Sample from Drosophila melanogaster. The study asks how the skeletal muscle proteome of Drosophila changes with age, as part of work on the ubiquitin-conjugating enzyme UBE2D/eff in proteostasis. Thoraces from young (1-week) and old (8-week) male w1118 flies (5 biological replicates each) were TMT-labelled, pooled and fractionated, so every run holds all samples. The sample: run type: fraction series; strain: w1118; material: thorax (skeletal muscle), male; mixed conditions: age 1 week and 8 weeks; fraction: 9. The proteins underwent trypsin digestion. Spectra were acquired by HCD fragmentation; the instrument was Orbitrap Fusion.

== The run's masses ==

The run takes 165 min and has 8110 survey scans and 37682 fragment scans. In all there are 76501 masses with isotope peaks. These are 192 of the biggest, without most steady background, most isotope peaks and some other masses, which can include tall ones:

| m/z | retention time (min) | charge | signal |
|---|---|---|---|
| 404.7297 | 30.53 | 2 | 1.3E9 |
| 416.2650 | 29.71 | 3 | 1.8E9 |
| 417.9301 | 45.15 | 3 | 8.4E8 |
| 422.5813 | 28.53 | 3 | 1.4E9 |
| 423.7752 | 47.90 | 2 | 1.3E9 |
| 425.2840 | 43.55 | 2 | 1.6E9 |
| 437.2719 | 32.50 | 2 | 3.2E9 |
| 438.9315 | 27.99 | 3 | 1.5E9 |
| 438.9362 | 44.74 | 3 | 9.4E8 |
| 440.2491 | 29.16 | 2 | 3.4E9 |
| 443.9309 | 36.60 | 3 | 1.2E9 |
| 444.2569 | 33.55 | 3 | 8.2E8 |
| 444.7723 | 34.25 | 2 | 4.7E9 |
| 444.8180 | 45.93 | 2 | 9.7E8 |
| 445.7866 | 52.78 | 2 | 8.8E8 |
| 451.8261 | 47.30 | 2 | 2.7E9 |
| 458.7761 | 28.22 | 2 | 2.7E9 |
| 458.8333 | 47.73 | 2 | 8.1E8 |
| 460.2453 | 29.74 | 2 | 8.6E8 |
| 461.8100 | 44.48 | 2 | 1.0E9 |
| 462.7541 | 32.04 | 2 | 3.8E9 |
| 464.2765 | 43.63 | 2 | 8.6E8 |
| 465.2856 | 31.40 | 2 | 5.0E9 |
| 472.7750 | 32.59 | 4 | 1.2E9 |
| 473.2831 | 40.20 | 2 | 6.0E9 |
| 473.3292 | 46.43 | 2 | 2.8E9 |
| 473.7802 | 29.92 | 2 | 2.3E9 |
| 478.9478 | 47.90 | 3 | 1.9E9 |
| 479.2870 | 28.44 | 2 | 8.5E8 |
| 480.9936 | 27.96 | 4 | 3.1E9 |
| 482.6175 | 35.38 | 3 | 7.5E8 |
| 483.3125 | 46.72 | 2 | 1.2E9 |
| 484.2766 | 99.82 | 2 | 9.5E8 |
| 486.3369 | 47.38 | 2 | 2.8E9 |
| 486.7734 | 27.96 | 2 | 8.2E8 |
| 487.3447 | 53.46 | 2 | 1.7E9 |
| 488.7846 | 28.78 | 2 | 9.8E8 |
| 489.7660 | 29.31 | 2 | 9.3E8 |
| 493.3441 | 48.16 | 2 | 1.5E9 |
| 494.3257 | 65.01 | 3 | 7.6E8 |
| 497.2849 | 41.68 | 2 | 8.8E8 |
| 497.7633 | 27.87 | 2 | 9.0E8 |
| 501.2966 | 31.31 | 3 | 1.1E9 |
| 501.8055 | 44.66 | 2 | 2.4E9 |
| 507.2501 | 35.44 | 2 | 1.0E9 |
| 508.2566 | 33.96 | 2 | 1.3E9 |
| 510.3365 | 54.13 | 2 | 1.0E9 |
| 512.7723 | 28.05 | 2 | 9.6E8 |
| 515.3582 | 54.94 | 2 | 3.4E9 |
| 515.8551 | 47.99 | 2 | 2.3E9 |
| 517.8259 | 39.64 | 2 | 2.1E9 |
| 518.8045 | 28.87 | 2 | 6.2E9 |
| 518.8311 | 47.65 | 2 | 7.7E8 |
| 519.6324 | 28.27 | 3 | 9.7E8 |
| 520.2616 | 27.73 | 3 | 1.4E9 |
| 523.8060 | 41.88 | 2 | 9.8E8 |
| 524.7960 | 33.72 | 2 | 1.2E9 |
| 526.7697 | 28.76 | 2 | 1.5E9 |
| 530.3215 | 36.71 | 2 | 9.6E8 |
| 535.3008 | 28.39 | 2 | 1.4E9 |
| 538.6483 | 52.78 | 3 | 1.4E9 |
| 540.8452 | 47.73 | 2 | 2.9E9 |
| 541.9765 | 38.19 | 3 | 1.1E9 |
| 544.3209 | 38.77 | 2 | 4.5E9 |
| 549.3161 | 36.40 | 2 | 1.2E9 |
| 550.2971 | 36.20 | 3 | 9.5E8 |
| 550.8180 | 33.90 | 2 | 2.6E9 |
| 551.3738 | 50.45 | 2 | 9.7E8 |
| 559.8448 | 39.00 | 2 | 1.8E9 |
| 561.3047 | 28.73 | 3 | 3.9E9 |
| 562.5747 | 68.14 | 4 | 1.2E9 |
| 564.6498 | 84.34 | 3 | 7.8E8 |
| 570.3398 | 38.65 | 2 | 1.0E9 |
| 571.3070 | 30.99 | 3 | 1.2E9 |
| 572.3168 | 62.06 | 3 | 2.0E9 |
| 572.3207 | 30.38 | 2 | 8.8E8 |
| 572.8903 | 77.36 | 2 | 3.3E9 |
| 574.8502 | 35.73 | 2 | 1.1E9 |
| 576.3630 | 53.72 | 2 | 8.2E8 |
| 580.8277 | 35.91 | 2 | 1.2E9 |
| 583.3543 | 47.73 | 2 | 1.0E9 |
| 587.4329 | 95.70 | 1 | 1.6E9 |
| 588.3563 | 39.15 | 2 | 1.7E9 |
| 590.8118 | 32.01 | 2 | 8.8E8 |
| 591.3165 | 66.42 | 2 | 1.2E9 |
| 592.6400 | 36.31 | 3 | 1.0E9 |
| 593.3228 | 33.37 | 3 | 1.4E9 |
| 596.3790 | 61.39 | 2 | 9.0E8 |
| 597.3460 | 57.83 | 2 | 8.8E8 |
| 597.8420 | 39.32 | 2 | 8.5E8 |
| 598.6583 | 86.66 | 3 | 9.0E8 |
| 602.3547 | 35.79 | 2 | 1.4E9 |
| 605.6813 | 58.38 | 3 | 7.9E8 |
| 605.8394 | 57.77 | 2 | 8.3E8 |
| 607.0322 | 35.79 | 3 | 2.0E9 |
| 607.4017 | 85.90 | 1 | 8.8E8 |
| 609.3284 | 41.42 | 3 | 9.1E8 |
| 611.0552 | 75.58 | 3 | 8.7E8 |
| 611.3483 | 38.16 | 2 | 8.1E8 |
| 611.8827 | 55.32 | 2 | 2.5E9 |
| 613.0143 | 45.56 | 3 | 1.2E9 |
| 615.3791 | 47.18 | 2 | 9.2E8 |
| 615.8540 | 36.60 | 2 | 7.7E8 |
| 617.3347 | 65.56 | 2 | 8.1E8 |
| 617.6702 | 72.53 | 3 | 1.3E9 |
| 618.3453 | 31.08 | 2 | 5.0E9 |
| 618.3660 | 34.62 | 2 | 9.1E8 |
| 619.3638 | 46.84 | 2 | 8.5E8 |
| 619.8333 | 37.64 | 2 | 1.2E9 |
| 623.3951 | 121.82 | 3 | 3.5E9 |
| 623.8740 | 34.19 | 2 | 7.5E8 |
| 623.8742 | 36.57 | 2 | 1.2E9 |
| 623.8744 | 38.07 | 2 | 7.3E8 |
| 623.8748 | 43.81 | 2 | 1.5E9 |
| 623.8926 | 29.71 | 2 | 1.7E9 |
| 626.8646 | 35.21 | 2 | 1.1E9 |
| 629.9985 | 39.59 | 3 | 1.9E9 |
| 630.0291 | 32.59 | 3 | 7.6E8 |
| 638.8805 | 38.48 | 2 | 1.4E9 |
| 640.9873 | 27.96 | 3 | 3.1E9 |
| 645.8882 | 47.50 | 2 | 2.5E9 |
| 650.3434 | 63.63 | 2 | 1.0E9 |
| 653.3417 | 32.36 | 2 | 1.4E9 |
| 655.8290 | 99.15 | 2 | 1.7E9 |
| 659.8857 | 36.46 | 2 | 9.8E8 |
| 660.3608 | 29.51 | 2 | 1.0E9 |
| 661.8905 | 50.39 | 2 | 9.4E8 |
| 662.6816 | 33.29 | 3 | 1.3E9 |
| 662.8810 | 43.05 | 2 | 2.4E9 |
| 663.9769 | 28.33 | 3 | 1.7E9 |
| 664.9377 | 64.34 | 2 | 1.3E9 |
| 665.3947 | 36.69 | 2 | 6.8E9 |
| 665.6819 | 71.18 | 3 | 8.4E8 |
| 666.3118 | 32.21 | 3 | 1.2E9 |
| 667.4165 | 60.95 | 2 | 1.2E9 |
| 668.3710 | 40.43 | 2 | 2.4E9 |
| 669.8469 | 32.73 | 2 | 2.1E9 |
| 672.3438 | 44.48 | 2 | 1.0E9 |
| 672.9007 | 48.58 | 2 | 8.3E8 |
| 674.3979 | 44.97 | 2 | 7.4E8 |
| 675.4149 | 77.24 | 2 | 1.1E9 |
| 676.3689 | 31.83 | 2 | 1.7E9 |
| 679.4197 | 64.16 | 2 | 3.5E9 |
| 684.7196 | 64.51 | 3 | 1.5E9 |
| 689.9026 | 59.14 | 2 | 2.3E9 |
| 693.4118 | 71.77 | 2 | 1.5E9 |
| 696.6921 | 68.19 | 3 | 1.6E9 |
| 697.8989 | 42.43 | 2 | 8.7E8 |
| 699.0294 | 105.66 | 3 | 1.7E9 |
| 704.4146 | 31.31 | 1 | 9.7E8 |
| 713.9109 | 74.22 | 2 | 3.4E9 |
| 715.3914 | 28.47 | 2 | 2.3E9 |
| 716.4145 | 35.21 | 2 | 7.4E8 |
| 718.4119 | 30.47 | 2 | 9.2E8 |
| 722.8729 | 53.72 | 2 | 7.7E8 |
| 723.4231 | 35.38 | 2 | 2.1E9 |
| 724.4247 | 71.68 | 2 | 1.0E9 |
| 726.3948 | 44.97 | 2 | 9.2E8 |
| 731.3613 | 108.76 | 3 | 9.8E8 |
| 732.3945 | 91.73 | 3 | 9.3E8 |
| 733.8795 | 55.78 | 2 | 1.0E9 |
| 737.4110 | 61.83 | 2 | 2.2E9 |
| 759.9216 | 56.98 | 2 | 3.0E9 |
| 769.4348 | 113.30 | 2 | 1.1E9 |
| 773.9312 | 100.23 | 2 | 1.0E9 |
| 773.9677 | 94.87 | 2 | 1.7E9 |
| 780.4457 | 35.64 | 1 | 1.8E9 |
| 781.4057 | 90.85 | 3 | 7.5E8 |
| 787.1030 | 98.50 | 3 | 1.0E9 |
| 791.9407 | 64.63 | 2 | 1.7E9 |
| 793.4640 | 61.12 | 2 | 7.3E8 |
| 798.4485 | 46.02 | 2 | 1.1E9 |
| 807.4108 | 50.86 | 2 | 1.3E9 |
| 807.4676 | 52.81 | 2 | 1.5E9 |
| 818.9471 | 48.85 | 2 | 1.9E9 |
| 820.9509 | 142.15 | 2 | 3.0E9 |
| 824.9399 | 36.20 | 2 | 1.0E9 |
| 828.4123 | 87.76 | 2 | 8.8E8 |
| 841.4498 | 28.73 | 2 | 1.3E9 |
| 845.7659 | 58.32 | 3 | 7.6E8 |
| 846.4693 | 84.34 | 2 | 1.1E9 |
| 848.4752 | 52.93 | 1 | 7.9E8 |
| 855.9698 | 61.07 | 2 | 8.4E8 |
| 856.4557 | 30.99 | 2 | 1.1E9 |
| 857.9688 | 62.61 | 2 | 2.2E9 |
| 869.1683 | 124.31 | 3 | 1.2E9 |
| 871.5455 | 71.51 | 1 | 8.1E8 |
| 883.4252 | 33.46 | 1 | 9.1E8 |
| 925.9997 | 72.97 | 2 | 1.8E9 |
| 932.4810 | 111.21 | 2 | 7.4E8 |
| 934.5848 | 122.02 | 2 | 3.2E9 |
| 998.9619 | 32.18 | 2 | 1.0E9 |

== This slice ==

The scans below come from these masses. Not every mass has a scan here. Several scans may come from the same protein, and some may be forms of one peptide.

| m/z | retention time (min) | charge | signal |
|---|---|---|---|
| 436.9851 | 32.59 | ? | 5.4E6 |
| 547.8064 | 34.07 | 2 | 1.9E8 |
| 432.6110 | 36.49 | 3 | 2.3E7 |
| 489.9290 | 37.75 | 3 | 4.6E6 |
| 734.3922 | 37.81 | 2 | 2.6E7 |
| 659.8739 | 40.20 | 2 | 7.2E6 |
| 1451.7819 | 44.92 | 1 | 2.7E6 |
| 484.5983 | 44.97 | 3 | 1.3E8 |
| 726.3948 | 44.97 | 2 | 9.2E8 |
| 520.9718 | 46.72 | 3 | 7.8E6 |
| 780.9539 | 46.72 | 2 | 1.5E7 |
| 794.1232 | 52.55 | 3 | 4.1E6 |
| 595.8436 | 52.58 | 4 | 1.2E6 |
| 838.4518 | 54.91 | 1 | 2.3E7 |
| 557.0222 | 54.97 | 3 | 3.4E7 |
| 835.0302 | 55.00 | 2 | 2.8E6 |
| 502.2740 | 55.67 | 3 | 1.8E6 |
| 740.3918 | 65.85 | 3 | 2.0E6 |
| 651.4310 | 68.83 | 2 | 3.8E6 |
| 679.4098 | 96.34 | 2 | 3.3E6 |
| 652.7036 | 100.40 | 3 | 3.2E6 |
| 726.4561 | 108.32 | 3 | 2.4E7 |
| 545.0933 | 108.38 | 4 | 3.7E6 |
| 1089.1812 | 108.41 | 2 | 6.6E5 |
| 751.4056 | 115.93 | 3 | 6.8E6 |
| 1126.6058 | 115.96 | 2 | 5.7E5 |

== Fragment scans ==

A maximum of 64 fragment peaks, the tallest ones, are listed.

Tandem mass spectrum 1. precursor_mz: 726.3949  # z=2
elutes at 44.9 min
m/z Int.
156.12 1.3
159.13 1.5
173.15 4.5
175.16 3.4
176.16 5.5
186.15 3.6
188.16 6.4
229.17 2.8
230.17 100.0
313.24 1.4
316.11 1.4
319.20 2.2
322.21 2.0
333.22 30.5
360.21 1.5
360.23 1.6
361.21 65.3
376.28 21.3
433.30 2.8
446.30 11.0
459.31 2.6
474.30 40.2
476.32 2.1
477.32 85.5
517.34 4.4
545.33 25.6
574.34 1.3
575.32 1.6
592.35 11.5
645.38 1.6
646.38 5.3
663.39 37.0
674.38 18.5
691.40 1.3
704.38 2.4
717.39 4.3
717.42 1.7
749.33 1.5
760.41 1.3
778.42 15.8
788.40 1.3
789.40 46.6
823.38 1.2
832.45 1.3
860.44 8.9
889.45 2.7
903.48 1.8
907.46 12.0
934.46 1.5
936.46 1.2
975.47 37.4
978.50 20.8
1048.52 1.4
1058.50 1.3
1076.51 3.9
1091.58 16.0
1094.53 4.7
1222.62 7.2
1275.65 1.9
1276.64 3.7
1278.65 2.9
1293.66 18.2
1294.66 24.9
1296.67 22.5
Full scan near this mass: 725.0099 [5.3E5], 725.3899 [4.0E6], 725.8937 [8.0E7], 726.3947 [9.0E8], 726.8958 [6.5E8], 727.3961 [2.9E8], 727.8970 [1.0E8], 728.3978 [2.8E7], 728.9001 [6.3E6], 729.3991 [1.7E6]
Interpreted peaks: intact tag 230.17, AED internal 316.11, a1 333.22, b1 361.21, y1 376.28, a2 446.30, y2-H2O 459.31, b2 474.30, y2 477.32, a3 517.34, b3 545.33, y3-H2O 574.34, y3-NH3 575.32, y3 592.35, y4-H2O 645.38, a4 646.38, y4 663.39, b4 674.38, prec-H2O^2 717.39, y5-H2O 760.41, y5 778.42, b5 789.40, a6 832.45, b6 860.44, y6-H2O 889.45, y6 907.46, b7 975.47, y7 978.50, a8 1048.52, b8-H2O 1058.50, b8 1076.51, y8 1091.58
Best candidate: [TMT6plex]-MLAEDADTK[TMT6plex] (confidence 0.99)

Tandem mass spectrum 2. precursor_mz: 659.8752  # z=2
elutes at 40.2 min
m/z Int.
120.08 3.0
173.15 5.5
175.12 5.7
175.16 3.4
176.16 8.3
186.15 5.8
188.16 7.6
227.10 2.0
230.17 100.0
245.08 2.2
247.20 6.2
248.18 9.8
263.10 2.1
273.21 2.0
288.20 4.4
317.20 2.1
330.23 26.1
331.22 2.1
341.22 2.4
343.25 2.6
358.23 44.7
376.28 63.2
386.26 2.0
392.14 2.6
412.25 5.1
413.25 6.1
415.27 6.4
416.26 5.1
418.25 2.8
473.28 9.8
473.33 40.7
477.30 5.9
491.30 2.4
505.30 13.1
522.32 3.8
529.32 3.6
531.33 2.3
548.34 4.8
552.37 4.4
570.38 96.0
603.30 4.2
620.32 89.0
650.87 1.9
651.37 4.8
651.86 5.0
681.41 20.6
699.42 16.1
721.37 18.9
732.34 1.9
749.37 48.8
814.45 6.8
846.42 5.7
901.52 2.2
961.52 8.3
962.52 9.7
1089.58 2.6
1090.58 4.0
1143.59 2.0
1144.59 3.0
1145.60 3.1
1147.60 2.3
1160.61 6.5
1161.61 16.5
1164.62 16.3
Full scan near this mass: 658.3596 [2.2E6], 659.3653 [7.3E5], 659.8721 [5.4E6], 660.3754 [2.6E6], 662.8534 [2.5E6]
Interpreted peaks: immonium F 120.08, EP internal 227.10, intact tag 230.17, DE internal 245.08, FD internal 263.10, a1 330.23, b1 358.23, y1 376.28, FDE internal 392.14, y2 473.33, a2 477.30, b2 505.30, y3-H2O 552.37, y3 570.38, b3-NH3 603.30, b3 620.32, prec-H2O^2 650.87, prec-NH3^2 651.37, y4-H2O 681.41, y4 699.42, a4 721.37, b4-NH3 732.34, b4 749.37, y5 814.45, b5 846.42, y6 961.52, y6 M+1 962.52
Best candidate: [TMT6plex]-QFDEPPK[TMT6plex] (confidence 0.99)

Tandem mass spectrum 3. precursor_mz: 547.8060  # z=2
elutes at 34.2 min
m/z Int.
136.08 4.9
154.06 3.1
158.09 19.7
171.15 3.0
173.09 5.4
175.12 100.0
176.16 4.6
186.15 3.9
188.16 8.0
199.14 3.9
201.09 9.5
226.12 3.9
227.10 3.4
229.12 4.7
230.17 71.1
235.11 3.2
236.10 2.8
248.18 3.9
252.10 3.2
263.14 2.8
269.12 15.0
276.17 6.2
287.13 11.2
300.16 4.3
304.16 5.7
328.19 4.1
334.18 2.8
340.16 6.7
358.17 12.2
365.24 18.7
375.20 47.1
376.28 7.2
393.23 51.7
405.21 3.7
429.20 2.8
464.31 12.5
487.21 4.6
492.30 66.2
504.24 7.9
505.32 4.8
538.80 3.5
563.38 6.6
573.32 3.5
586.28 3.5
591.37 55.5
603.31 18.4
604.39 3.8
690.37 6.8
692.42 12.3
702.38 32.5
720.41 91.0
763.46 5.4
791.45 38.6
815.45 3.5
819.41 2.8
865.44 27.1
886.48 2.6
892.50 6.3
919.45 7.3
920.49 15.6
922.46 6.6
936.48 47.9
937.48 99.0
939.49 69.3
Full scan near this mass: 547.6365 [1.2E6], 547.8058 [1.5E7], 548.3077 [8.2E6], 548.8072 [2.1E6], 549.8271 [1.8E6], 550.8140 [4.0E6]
Interpreted peaks: immonium Y 136.08, y1-NH3 158.09, VV-CO internal 171.15, EA-CO internal 173.09, y1 175.12, VV internal 199.14, EA internal 201.09, VE internal 229.12, intact tag 230.17, y2-NH3 287.13, VEA internal 300.16, y2 304.16, VVE internal 328.19, y3-NH3 358.17, a1 365.24, y3 375.20, b1 393.23, VEAE internal 429.20, a2 464.31, y4-NH3 487.21, b2 492.30, y4 504.24, prec-H2O^2 538.80, a3 563.38, y5-NH3 586.28, b3 591.37, y5 603.31, a4 692.42, y6 702.38, b4 720.41, a5 763.46, b5 791.45, a6 892.50, b6 920.49
Best candidate: [TMT6plex]-YVVEAER (confidence 0.99)

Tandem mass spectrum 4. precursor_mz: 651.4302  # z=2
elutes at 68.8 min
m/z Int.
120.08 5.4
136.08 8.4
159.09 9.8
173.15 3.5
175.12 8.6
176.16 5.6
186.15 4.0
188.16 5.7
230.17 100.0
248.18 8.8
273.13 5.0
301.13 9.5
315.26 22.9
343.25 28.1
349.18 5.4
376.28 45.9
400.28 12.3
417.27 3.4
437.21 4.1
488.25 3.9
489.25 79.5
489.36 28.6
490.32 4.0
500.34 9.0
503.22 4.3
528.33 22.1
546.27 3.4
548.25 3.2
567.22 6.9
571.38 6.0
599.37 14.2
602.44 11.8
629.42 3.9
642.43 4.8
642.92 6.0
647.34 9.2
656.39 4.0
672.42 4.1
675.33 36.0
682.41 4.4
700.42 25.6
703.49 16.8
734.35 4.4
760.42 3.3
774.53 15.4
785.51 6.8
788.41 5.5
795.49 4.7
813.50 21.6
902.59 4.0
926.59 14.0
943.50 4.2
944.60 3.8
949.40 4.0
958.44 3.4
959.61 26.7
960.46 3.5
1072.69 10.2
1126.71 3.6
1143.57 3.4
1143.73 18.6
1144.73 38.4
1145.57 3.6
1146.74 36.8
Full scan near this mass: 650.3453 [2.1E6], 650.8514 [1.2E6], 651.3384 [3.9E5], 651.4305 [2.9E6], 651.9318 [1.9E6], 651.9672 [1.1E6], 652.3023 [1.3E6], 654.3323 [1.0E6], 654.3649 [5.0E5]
Interpreted peaks: intact tag 230.17, a1 315.26, b1 343.25, y1 376.28, b2 400.28, y2 489.36, a3 500.34, b3 528.33, a4 571.38, b4 599.37, y3 602.44, prec-H2O^2 642.43, prec-NH3^2 642.92, a5 672.42, b5-H2O 682.41, b5 700.42, y4 703.49, y5 774.53, a6 785.51, b6-H2O 795.49, b6 813.50, y6 902.59, b7 926.59, y7 959.61
Best candidate: [TMT6plex]-LGQATILK[TMT6plex] (confidence 0.99)

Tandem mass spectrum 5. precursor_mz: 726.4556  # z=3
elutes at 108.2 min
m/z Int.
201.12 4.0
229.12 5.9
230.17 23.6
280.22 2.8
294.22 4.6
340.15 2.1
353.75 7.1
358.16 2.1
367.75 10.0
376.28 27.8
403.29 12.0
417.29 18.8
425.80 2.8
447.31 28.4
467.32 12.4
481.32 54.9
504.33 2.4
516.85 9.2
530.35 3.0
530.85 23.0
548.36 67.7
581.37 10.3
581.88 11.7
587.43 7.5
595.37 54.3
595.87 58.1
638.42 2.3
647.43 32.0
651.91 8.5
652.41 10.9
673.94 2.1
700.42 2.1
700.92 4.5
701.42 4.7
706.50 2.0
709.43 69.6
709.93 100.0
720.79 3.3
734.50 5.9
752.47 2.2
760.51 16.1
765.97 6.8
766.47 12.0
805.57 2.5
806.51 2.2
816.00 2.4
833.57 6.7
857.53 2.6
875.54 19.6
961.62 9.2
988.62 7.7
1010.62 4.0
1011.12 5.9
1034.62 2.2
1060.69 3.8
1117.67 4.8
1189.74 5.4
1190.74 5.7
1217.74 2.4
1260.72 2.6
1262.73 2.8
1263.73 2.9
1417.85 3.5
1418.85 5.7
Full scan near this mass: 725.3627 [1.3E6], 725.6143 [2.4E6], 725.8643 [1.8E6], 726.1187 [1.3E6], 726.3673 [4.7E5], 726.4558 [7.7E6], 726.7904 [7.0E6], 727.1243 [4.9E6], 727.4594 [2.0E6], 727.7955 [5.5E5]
Interpreted peaks: VT internal 201.12, VE internal 229.12, intact tag 230.17, b1^2 294.22, EID-H2O internal 340.15, EID internal 358.16, b2^2 367.75, y1 376.28, b3^2 417.29, y2 447.31, b4^2 481.32, y3-H2O 530.35, b5^2 530.85, y3 548.36, b1 587.43, b6^2 595.37, b6^2 M+1 595.87, y4 647.43, b7^2 651.91, b7^2 M+1 652.41, b8-H2O^2 700.42, b8-NH3^2 700.92, b8-NH3^2 M+1 701.42, a2 706.50, b8^2 709.43, b8^2 M+1 709.93, prec-NH3^3 720.79, b2 734.50, y5 760.51, b9^2 765.97, b9^2 M+1 766.47, a3 805.57, b3 833.57, y6-H2O 857.53, y6 875.54, b4 961.62, y7 988.62, b5 1060.69, y8 1117.67, b6 1189.74, b6 M+1 1190.74, b8 1417.85, b8 M+1 1418.85
Best candidate: [TMT6plex]-K[TMT6plex]FVQVEIDLVTAK[TMT6plex] (confidence 0.99)

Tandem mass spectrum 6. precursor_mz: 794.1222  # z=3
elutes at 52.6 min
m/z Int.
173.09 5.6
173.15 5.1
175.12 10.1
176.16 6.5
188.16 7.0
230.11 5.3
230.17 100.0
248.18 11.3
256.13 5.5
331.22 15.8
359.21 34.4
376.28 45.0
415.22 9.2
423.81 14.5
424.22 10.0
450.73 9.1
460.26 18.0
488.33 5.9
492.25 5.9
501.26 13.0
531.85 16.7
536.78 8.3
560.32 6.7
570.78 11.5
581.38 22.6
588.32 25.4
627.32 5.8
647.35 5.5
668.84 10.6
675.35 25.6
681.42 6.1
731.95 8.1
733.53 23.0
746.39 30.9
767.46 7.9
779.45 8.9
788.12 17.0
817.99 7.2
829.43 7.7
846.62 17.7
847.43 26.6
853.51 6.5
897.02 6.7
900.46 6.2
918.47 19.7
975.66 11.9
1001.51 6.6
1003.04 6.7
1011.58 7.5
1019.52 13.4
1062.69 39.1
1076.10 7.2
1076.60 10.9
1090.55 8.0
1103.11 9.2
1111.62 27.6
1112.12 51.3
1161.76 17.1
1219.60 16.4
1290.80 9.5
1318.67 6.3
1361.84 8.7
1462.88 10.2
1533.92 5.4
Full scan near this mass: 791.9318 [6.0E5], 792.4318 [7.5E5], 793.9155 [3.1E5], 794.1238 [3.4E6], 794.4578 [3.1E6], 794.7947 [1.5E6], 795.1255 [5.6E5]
Interpreted peaks: AT internal 173.09, TQ internal 230.11, intact tag 230.17, a1 331.22, b1 359.21, y1 376.28, y3^2 423.81, b2 460.26, y4^2 488.33, y5^2 531.85, a3 560.32, y6^2 581.38, b3 588.32, a4 647.35, b4 675.35, y8^2 681.42, y9^2 731.95, y2 733.53, b5 746.39, y10^2 767.46, prec-H2O^3 788.12, y11^2 817.99, b6-H2O 829.43, y3 846.62, b6 847.43, y12^2 853.51, y13^2 897.02, b7-H2O 900.46, b7 918.47, y4 975.66, b8-H2O 1001.51, b15^2 1003.04, y15^2 1011.58, b8 1019.52, y5 1062.69, b9 1090.55, y6 1161.76, b10 1219.60, y7 1290.80, b11 1318.67, y8 1361.84, y9 1462.88, y10 1533.92
Best candidate: [TMT6plex]-ETQSATATAEVSELK[TMT6plex]K[TMT6plex] (confidence 0.99)

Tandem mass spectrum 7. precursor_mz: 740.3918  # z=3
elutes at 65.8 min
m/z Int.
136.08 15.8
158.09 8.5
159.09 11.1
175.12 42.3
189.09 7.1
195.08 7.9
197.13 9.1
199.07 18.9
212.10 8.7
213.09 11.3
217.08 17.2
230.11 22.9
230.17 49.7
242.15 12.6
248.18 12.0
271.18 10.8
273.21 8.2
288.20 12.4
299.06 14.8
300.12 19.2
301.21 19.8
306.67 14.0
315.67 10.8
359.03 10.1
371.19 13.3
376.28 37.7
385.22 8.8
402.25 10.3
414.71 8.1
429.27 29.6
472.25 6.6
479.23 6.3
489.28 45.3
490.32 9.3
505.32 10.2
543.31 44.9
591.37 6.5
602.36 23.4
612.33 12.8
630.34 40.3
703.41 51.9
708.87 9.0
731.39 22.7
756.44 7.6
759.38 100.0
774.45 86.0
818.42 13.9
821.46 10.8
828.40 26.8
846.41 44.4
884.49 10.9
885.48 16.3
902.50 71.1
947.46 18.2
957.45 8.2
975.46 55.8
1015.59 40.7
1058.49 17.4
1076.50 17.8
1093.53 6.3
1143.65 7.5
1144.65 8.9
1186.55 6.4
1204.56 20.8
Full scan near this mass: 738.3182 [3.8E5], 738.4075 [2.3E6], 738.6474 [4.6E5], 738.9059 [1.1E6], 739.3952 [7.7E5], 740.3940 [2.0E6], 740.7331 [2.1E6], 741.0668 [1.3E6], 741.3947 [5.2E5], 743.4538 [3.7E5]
Interpreted peaks: y1-NH3 158.09, y1 175.12, SE-CO internal 189.09, SE-H2O internal 199.07, TQ-H2O internal 212.10, SE internal 217.08, TQ internal 230.11, intact tag 230.17, QL internal 242.15, y2-NH3 271.18, a1 273.21, y2 288.20, b1 301.21, y3-NH3 385.22, y3 402.25, b2 429.27, y4-NH3 472.25, y4 489.28, b3 543.31, y5 602.36, b4-H2O 612.33, b4 630.34, y6 703.41, a5 731.39, y7-H2O 756.44, b5 759.38, y7 774.45, a6 818.42, b6-H2O 828.40, b6 846.41, y8-H2O 884.49, y8-NH3 885.48, y8 902.50, a7 947.46, b7-H2O 957.45, b7 975.46, y9 1015.59, b8-H2O 1058.49, b8 1076.50, y10 1143.65, y10 M+1 1144.65, b9-H2O 1186.55, b9 1204.56
Best candidate: [TMT6plex]-AQNSESETQLQATISNLR (confidence 0.90)

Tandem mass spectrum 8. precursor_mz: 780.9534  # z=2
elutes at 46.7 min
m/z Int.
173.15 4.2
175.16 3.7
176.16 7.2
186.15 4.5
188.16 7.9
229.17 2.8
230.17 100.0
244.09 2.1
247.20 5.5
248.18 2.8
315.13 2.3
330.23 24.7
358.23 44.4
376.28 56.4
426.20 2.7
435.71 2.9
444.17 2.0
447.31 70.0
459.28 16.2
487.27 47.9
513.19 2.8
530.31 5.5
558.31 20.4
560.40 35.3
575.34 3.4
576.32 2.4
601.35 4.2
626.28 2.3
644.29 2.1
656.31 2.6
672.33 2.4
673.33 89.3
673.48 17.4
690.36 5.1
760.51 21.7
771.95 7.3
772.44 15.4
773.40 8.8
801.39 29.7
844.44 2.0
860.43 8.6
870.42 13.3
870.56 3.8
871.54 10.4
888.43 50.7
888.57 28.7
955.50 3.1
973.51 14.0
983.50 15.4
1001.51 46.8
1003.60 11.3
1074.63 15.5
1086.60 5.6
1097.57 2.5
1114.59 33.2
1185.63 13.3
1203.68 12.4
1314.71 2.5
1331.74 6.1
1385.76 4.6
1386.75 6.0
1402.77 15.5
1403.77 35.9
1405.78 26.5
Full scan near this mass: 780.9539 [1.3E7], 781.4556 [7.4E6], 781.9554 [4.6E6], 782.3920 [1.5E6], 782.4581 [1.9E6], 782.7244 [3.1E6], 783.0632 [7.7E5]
Interpreted peaks: intact tag 230.17, DQ internal 244.09, ADQ internal 315.13, a1 330.23, b1 358.23, y1 376.28, EADQ internal 444.17, y2 447.31, a2 459.28, b2 487.27, a3 530.31, b3 558.31, y3 560.40, b4-NH3 656.31, b4 673.33, y4 673.48, y5 760.51, prec-H2O^2 771.95, prec-NH3^2 772.44, a5 773.40, b5 801.39, a6 860.43, b6-H2O 870.42, y6-H2O 870.56, y6-NH3 871.54, b6 888.43, y6 888.57, a7 973.51, b7-H2O 983.50, b7 1001.51, y7 1003.60, y8 1074.63, a8 1086.60, b8-NH3 1097.57, b8 1114.59, b9 1185.63, y9 1203.68
Best candidate: [TMT6plex]-QEADQSLIAK[TMT6plex] (confidence 0.99)

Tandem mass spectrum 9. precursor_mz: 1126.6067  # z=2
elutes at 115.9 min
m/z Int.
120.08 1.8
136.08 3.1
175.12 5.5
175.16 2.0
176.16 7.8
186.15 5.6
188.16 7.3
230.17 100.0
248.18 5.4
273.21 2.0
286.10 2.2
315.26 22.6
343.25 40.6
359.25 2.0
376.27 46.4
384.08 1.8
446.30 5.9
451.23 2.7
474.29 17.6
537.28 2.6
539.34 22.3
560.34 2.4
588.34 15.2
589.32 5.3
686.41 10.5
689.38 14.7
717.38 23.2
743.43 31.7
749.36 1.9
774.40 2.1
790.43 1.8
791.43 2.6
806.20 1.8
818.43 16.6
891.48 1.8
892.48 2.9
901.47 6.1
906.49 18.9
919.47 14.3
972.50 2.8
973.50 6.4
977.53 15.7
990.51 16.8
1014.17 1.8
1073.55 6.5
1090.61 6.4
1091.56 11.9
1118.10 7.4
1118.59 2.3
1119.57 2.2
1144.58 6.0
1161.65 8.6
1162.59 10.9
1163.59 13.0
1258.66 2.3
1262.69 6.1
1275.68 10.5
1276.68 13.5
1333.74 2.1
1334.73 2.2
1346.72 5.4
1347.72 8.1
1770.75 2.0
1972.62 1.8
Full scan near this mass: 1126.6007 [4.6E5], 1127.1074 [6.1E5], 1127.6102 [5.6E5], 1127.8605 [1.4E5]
Interpreted peaks: immonium F 120.08, immonium Y 136.08, intact tag 230.17, a1 315.26, b1 343.25, y1-NH3 359.25, y1 376.27, a2 446.30, b2 474.29, y2 539.34, a3 560.34, b3 588.34, y3 686.41, a4 689.38, b4 717.38, y4 743.43, a5 790.43, b5 818.43, a6 891.48, b6-H2O 901.47, y5 906.49, b6 919.47, b7-H2O 972.50, y6 977.53, b7 990.51, b8-H2O 1073.55, y7 1090.61, b8 1091.56, b9-H2O 1144.58, y8 1161.65, b9 1162.59, b9 M+1 1163.59, b10-NH3 1258.66, y9 1262.69, b10 1275.68, b10 M+1 1276.68, y10 1333.74, y10 M+1 1334.73, b11 1346.72, b11 M+1 1347.72
Best candidate: [TMT6plex]-LMNETTATALAYGFYK[TMT6plex] (confidence 0.99)

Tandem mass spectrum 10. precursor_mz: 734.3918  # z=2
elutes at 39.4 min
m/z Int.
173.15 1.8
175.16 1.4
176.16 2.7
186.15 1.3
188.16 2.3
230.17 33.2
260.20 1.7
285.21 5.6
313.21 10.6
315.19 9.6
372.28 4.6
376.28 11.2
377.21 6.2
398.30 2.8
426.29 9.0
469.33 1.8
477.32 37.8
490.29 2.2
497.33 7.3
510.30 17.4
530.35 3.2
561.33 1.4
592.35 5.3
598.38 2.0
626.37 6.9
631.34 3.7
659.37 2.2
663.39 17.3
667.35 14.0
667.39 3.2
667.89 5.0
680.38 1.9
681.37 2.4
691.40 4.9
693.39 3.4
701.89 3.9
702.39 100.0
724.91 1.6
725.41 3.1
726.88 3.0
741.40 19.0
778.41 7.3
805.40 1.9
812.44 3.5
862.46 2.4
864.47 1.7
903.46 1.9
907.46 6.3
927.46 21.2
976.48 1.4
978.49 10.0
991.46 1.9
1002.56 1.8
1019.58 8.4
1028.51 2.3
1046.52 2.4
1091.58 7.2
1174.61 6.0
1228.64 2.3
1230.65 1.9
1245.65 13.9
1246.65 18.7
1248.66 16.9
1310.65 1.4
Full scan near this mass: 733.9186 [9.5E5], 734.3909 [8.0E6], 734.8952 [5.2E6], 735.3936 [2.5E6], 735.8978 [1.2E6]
Relative to scan 1, this peptide measures about 15.99 Da heavier. Recurring here: that scan's y1, y2, y3, y4, y5, y6, y7 and y8. Shifted by that mass: that scan's b1 to 377.21, b2 to 490.29, b3 to 561.33, b5 to 805.40, b7 to 991.46.
Interpreted peaks: intact tag 230.17, y1 376.28, b1 377.21, b2-CH4SO 426.29, y2 477.32, b2 490.29, b3-CH4SO 497.33, b3 561.33, y3 592.35, b4-CH4SO 626.37, y4 663.39, prec-CH4SO^2 702.39, b5-CH4SO 741.40, y5 778.41, b5 805.40, b6-CH4SO 812.44, y6 907.46, b7-CH4SO 927.46, y7 978.49, b7 991.46, b8-CH4SO 1028.51, y8 1091.58
Best candidate: [TMT6plex]-M[Oxidation]LAEDADTK[TMT6plex] (confidence 0.99)

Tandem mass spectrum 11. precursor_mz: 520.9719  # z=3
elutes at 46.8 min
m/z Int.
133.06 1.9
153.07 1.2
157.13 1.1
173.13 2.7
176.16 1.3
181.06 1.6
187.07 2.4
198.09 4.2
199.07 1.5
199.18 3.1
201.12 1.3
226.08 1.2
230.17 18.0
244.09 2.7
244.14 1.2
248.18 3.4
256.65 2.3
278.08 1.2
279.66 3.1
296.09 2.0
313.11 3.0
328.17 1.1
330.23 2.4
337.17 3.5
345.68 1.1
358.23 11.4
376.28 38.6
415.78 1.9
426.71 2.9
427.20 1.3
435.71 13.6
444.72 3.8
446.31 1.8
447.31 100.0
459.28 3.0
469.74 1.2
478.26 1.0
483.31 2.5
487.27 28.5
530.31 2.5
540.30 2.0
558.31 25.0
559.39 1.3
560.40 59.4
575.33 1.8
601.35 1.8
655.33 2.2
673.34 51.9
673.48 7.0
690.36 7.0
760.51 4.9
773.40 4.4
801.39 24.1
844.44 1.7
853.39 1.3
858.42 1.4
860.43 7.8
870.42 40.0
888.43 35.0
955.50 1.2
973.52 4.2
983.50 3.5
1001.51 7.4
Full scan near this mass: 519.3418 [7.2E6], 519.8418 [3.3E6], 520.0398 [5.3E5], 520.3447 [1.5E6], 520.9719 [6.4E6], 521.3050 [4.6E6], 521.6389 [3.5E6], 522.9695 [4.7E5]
The same neutral mass as scan 8, in a different charge state and at about the same time. Recurring here: that scan's b5, b6, b7, y1, y2, y3, y4 and y5.
Interpreted peaks: SL-CO internal 173.13, AD internal 187.07, SL internal 201.12, intact tag 230.17, DQ internal 244.09, a1 330.23, b1 358.23, y1 376.28, y2 447.31, a2 459.28, b2 487.27, a3 530.31, b3-H2O 540.30, b3 558.31, y3 560.40, b4-H2O 655.33, b4 673.34, y4 673.48, y5 760.51, a5 773.40, b5 801.39, a6 860.43, b6-H2O 870.42, b6 888.43, a7 973.52, b7-H2O 983.50, b7 1001.51
Best candidate: [TMT6plex]-QEADQSLIAK[TMT6plex] (confidence 0.99)

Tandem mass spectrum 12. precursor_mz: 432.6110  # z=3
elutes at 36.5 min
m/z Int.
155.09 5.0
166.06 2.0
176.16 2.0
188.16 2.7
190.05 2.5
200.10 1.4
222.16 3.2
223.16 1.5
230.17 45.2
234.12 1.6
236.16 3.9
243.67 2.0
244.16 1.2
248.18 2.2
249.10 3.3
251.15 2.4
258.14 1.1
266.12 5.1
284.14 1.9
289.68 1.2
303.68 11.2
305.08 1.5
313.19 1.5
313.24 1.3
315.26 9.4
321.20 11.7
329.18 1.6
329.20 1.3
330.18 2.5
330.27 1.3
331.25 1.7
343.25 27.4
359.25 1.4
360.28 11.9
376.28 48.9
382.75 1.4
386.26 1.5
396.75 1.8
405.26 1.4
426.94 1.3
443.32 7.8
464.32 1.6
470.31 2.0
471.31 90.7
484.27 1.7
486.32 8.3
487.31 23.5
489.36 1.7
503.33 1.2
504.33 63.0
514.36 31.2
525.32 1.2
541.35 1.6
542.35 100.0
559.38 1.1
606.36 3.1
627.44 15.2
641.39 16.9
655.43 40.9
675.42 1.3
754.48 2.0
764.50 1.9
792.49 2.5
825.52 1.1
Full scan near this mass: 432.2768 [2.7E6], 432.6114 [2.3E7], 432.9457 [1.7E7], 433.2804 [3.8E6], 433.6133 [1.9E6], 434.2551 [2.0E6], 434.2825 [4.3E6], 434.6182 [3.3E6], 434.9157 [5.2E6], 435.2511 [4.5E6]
Interpreted peaks: QA internal 200.10, LH-CO internal 223.16, intact tag 230.17, y2-NH3^2 244.16, LH internal 251.15, HQ internal 266.12, QAL internal 313.19, a1 315.26, y3^2 321.20, b1 343.25, y1-NH3 359.25, y1 376.28, b5^2 396.75, prec-NH3^3 426.94, a2 443.32, b2 471.31, y2-H2O 486.32, y2-NH3 487.31, y2 504.33, a3 514.36, b3-NH3 525.32, b3 542.35, a4 627.44, y3 641.39, b4 655.43, y4 754.48, a5 764.50, b5 792.49, y5 825.52
Best candidate: [TMT6plex]-LQALHQK[TMT6plex] (confidence 0.99)

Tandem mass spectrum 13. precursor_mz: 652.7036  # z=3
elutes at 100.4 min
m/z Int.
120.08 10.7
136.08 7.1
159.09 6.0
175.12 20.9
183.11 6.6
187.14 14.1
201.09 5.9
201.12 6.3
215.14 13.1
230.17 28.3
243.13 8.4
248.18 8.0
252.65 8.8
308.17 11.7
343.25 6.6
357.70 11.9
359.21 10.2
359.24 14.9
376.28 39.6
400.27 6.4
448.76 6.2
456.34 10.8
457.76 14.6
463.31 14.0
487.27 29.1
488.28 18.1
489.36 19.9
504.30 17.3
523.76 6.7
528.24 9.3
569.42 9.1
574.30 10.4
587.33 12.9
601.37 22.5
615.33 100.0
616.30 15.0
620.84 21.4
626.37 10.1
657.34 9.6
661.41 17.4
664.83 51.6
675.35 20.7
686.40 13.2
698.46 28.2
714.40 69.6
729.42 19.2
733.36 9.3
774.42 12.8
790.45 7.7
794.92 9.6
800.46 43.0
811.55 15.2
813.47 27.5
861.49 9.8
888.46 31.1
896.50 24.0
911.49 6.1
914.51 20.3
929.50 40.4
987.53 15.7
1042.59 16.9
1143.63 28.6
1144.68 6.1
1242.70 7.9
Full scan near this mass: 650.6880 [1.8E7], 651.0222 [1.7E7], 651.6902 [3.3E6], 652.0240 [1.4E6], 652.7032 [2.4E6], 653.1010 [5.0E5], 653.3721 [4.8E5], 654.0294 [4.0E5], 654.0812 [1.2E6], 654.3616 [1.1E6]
Interpreted peaks: y1 175.12, VT-H2O internal 183.11, TL-CO internal 187.14, EA internal 201.09, VT internal 201.12, TL internal 215.14, intact tag 230.17, LE internal 243.13, b1 359.21, y3 359.24, b2 487.27, y4 488.28, a3 587.33, y5 601.37, b3 615.33, a4 686.40, b4 714.40, y6 729.42, y14-H2O^2 790.45, y7 800.46, b5 813.47, b6-H2O 896.50, y8-H2O 911.49, b6 914.51, y8 929.50, y9 1042.59, y10 1143.63, y11 1242.70
Best candidate: [TMT6plex]-EQQVVTLEAQLEAIR (confidence 0.99)

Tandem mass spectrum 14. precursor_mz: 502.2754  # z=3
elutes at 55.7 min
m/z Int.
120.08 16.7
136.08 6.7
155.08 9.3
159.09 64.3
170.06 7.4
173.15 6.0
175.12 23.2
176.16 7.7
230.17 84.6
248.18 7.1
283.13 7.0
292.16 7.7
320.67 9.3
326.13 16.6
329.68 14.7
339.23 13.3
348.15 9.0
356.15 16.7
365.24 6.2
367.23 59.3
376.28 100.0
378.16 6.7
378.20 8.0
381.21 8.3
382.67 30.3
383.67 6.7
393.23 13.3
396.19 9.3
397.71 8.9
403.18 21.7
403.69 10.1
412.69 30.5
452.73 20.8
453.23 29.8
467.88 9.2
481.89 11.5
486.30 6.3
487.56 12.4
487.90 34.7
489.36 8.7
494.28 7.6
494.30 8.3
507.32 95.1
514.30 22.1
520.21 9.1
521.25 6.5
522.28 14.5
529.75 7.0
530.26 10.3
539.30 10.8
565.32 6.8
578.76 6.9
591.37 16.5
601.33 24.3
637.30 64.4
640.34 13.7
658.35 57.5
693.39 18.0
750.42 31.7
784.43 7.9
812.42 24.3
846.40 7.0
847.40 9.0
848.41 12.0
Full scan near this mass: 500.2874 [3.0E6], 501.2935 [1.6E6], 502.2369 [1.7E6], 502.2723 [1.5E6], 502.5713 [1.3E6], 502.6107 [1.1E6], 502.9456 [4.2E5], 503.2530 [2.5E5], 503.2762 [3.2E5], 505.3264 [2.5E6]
Interpreted peaks: immonium F 120.08, GP internal 155.08, immonium W 159.09, intact tag 230.17, b3-H2O^2 292.16, b4-H2O^2 320.67, b4^2 329.68, a1 339.23, b1 367.23, y1 376.28, b5^2 378.20, b6-H2O^2 397.71, a2 486.30, y2 507.32, b2 514.30, b3 601.33, b4-H2O 640.34, b4 658.35, y3 693.39, y4 750.42, a6 784.43, b6 812.42
Best candidate: [TMT6plex]-HFSGPGWMK[TMT6plex] (confidence 0.99)

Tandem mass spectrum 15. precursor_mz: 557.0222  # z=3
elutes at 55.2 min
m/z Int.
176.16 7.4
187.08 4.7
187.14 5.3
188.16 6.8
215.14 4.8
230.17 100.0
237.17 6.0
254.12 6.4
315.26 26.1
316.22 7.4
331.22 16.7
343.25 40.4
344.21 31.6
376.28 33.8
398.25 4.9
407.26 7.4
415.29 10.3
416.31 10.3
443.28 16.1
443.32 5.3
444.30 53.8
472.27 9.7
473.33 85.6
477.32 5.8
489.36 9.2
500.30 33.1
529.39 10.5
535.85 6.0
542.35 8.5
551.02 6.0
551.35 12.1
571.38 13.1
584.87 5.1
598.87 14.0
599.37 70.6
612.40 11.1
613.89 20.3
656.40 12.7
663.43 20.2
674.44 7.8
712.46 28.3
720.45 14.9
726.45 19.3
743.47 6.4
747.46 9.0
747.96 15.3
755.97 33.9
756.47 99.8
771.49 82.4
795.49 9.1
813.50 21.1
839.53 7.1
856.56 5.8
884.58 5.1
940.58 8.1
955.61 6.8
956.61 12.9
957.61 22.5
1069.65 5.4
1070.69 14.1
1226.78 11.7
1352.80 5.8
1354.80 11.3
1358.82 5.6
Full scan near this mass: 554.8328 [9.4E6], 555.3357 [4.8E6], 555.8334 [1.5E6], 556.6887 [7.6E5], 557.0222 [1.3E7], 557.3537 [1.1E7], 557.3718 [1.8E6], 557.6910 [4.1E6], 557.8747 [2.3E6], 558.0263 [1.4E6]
Interpreted peaks: IT-CO internal 187.14, IT internal 215.14, intact tag 230.17, y2^2 237.17, a1 316.22, b1 344.21, y1 376.28, a2 415.29, b2 443.28, y2 473.33, b3 500.30, y7^2 535.85, prec-H2O^3 551.02, prec-NH3^3 551.35, a4 571.38, b9^2 598.87, b4 599.37, y3-NH3 612.40, y9^2 613.89, y10^2 663.43, b5 712.46, y4-NH3 726.45, y4 743.47, b6-H2O 795.49, b6 813.50, y5-NH3 839.53, y5 856.56, y6-NH3 940.58, y6 957.61, y7 1070.69, y9 1226.78
Best candidate: [TMT6plex]-NVGVITLNRPK[TMT6plex] (confidence 0.99)

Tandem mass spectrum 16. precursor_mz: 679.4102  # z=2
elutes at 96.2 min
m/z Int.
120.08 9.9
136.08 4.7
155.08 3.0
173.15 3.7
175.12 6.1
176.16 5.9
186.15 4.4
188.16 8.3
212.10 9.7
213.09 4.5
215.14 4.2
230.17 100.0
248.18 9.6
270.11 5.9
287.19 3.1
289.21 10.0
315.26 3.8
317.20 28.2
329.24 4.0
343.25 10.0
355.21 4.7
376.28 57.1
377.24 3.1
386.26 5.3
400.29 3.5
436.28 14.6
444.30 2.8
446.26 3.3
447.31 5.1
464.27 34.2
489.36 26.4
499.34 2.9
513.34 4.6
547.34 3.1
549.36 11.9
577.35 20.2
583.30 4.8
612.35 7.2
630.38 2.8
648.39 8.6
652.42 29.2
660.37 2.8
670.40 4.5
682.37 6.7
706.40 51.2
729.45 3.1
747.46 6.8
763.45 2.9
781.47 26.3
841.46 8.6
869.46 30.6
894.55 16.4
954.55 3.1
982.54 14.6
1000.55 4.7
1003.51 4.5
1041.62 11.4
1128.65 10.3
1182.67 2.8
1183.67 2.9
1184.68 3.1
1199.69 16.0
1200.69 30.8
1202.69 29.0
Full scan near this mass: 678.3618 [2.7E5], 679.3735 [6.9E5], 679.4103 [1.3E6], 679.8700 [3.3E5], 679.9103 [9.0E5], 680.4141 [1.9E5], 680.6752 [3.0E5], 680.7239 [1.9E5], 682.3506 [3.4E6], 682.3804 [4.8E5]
Interpreted peaks: immonium F 120.08, immonium Y 136.08, intact tag 230.17, a1 289.21, b1 317.20, y1 376.28, a2 436.28, b2-H2O 446.26, b2 464.27, y2 489.36, a3 549.36, b3 577.35, y3 652.42, prec-H2O^2 670.40, b4 706.40, y4-H2O 763.45, y4 781.47, a5 841.46, b5 869.46, y5 894.55, a6 954.55, b6 982.54, y6 1041.62
Best candidate: [TMT6plex]-SFIEYLK[TMT6plex] (confidence 0.99)

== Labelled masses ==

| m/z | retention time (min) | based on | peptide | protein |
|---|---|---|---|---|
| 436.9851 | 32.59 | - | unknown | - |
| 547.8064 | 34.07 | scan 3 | [TMT6plex]-YVVEAER | Hsp110 |
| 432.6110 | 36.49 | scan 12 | [TMT6plex]-LQALHQK[TMT6plex] | Hsp110 |
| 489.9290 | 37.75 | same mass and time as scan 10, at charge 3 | [TMT6plex]-M[Oxidation]LAEDADTK[TMT6plex] | Tm2 |
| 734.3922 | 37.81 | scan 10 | [TMT6plex]-M[Oxidation]LAEDADTK[TMT6plex] | Tm2 |
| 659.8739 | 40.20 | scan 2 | [TMT6plex]-QFDEPPK[TMT6plex] | CAP |
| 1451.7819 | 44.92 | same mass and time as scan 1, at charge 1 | [TMT6plex]-MLAEDADTK[TMT6plex] | Tm2 |
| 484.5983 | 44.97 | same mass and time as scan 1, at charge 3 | [TMT6plex]-MLAEDADTK[TMT6plex] | Tm2 |
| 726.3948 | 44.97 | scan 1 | [TMT6plex]-MLAEDADTK[TMT6plex] | Tm2 |
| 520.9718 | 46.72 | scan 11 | [TMT6plex]-QEADQSLIAK[TMT6plex] | CAP |
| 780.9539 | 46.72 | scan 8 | [TMT6plex]-QEADQSLIAK[TMT6plex] | CAP |
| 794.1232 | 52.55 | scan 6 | [TMT6plex]-ETQSATATAEVSELK[TMT6plex]K[TMT6plex] | Golgin245 |
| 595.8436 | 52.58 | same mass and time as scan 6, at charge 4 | [TMT6plex]-ETQSATATAEVSELK[TMT6plex]K[TMT6plex] | Golgin245 |
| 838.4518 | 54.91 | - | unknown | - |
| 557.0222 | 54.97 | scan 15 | [TMT6plex]-NVGVITLNRPK[TMT6plex] | Echs1 |
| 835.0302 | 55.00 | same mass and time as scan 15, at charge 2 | [TMT6plex]-NVGVITLNRPK[TMT6plex] | Echs1 |
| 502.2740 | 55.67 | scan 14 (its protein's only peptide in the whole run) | [TMT6plex]-HFSGPGWMK[TMT6plex] | RE73495p (B3DNM5) (rests on one peptide) |
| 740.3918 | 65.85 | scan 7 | [TMT6plex]-AQNSESETQLQATISNLR | Golgin245 |
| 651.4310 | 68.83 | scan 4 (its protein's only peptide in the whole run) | [TMT6plex]-LGQATILK[TMT6plex] | PCNA (rests on one peptide) |
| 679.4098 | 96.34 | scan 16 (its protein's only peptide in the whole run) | [TMT6plex]-SFIEYLK[TMT6plex] | unc-104 (rests on one peptide) |
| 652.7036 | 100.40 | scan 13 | [TMT6plex]-EQQVVTLEAQLEAIR | Golgin245 |
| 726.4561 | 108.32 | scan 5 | [TMT6plex]-K[TMT6plex]FVQVEIDLVTAK[TMT6plex] | Tm2 |
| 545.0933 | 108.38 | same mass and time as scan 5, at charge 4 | [TMT6plex]-K[TMT6plex]FVQVEIDLVTAK[TMT6plex] | Tm2 |
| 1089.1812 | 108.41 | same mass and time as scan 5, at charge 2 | [TMT6plex]-K[TMT6plex]FVQVEIDLVTAK[TMT6plex] | Tm2 |
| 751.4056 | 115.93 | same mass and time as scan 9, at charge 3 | [TMT6plex]-LMNETTATALAYGFYK[TMT6plex] | Hsp110 |
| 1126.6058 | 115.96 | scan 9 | [TMT6plex]-LMNETTATALAYGFYK[TMT6plex] | Hsp110 |

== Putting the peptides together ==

- Scans 1, 5 and 10: 2 peptides of Tropomyosin-2 (Tm2, P09491). These scans cover residues 49-61 and 153-161 of its 284 residues.
- Scans 2, 8 and 11: 2 peptides of CAP, isoform R (CAP, Q966V0). These scans cover residues 769-778 and 995-1001 of its 1743 residues.
- Scans 3, 9 and 12: 3 peptides of Hsc70Cb, isoform G (Hsp110, M9MSL3). These scans cover residues 170-185, 636-642 and 672-678 of its 836 residues.
- Scans 6, 7 and 13: 3 peptides of Golgin-245 (Golgin245, Q9W1R3). These scans cover residues 393-407, 1012-1029 and 1193-1208 of its 1489 residues.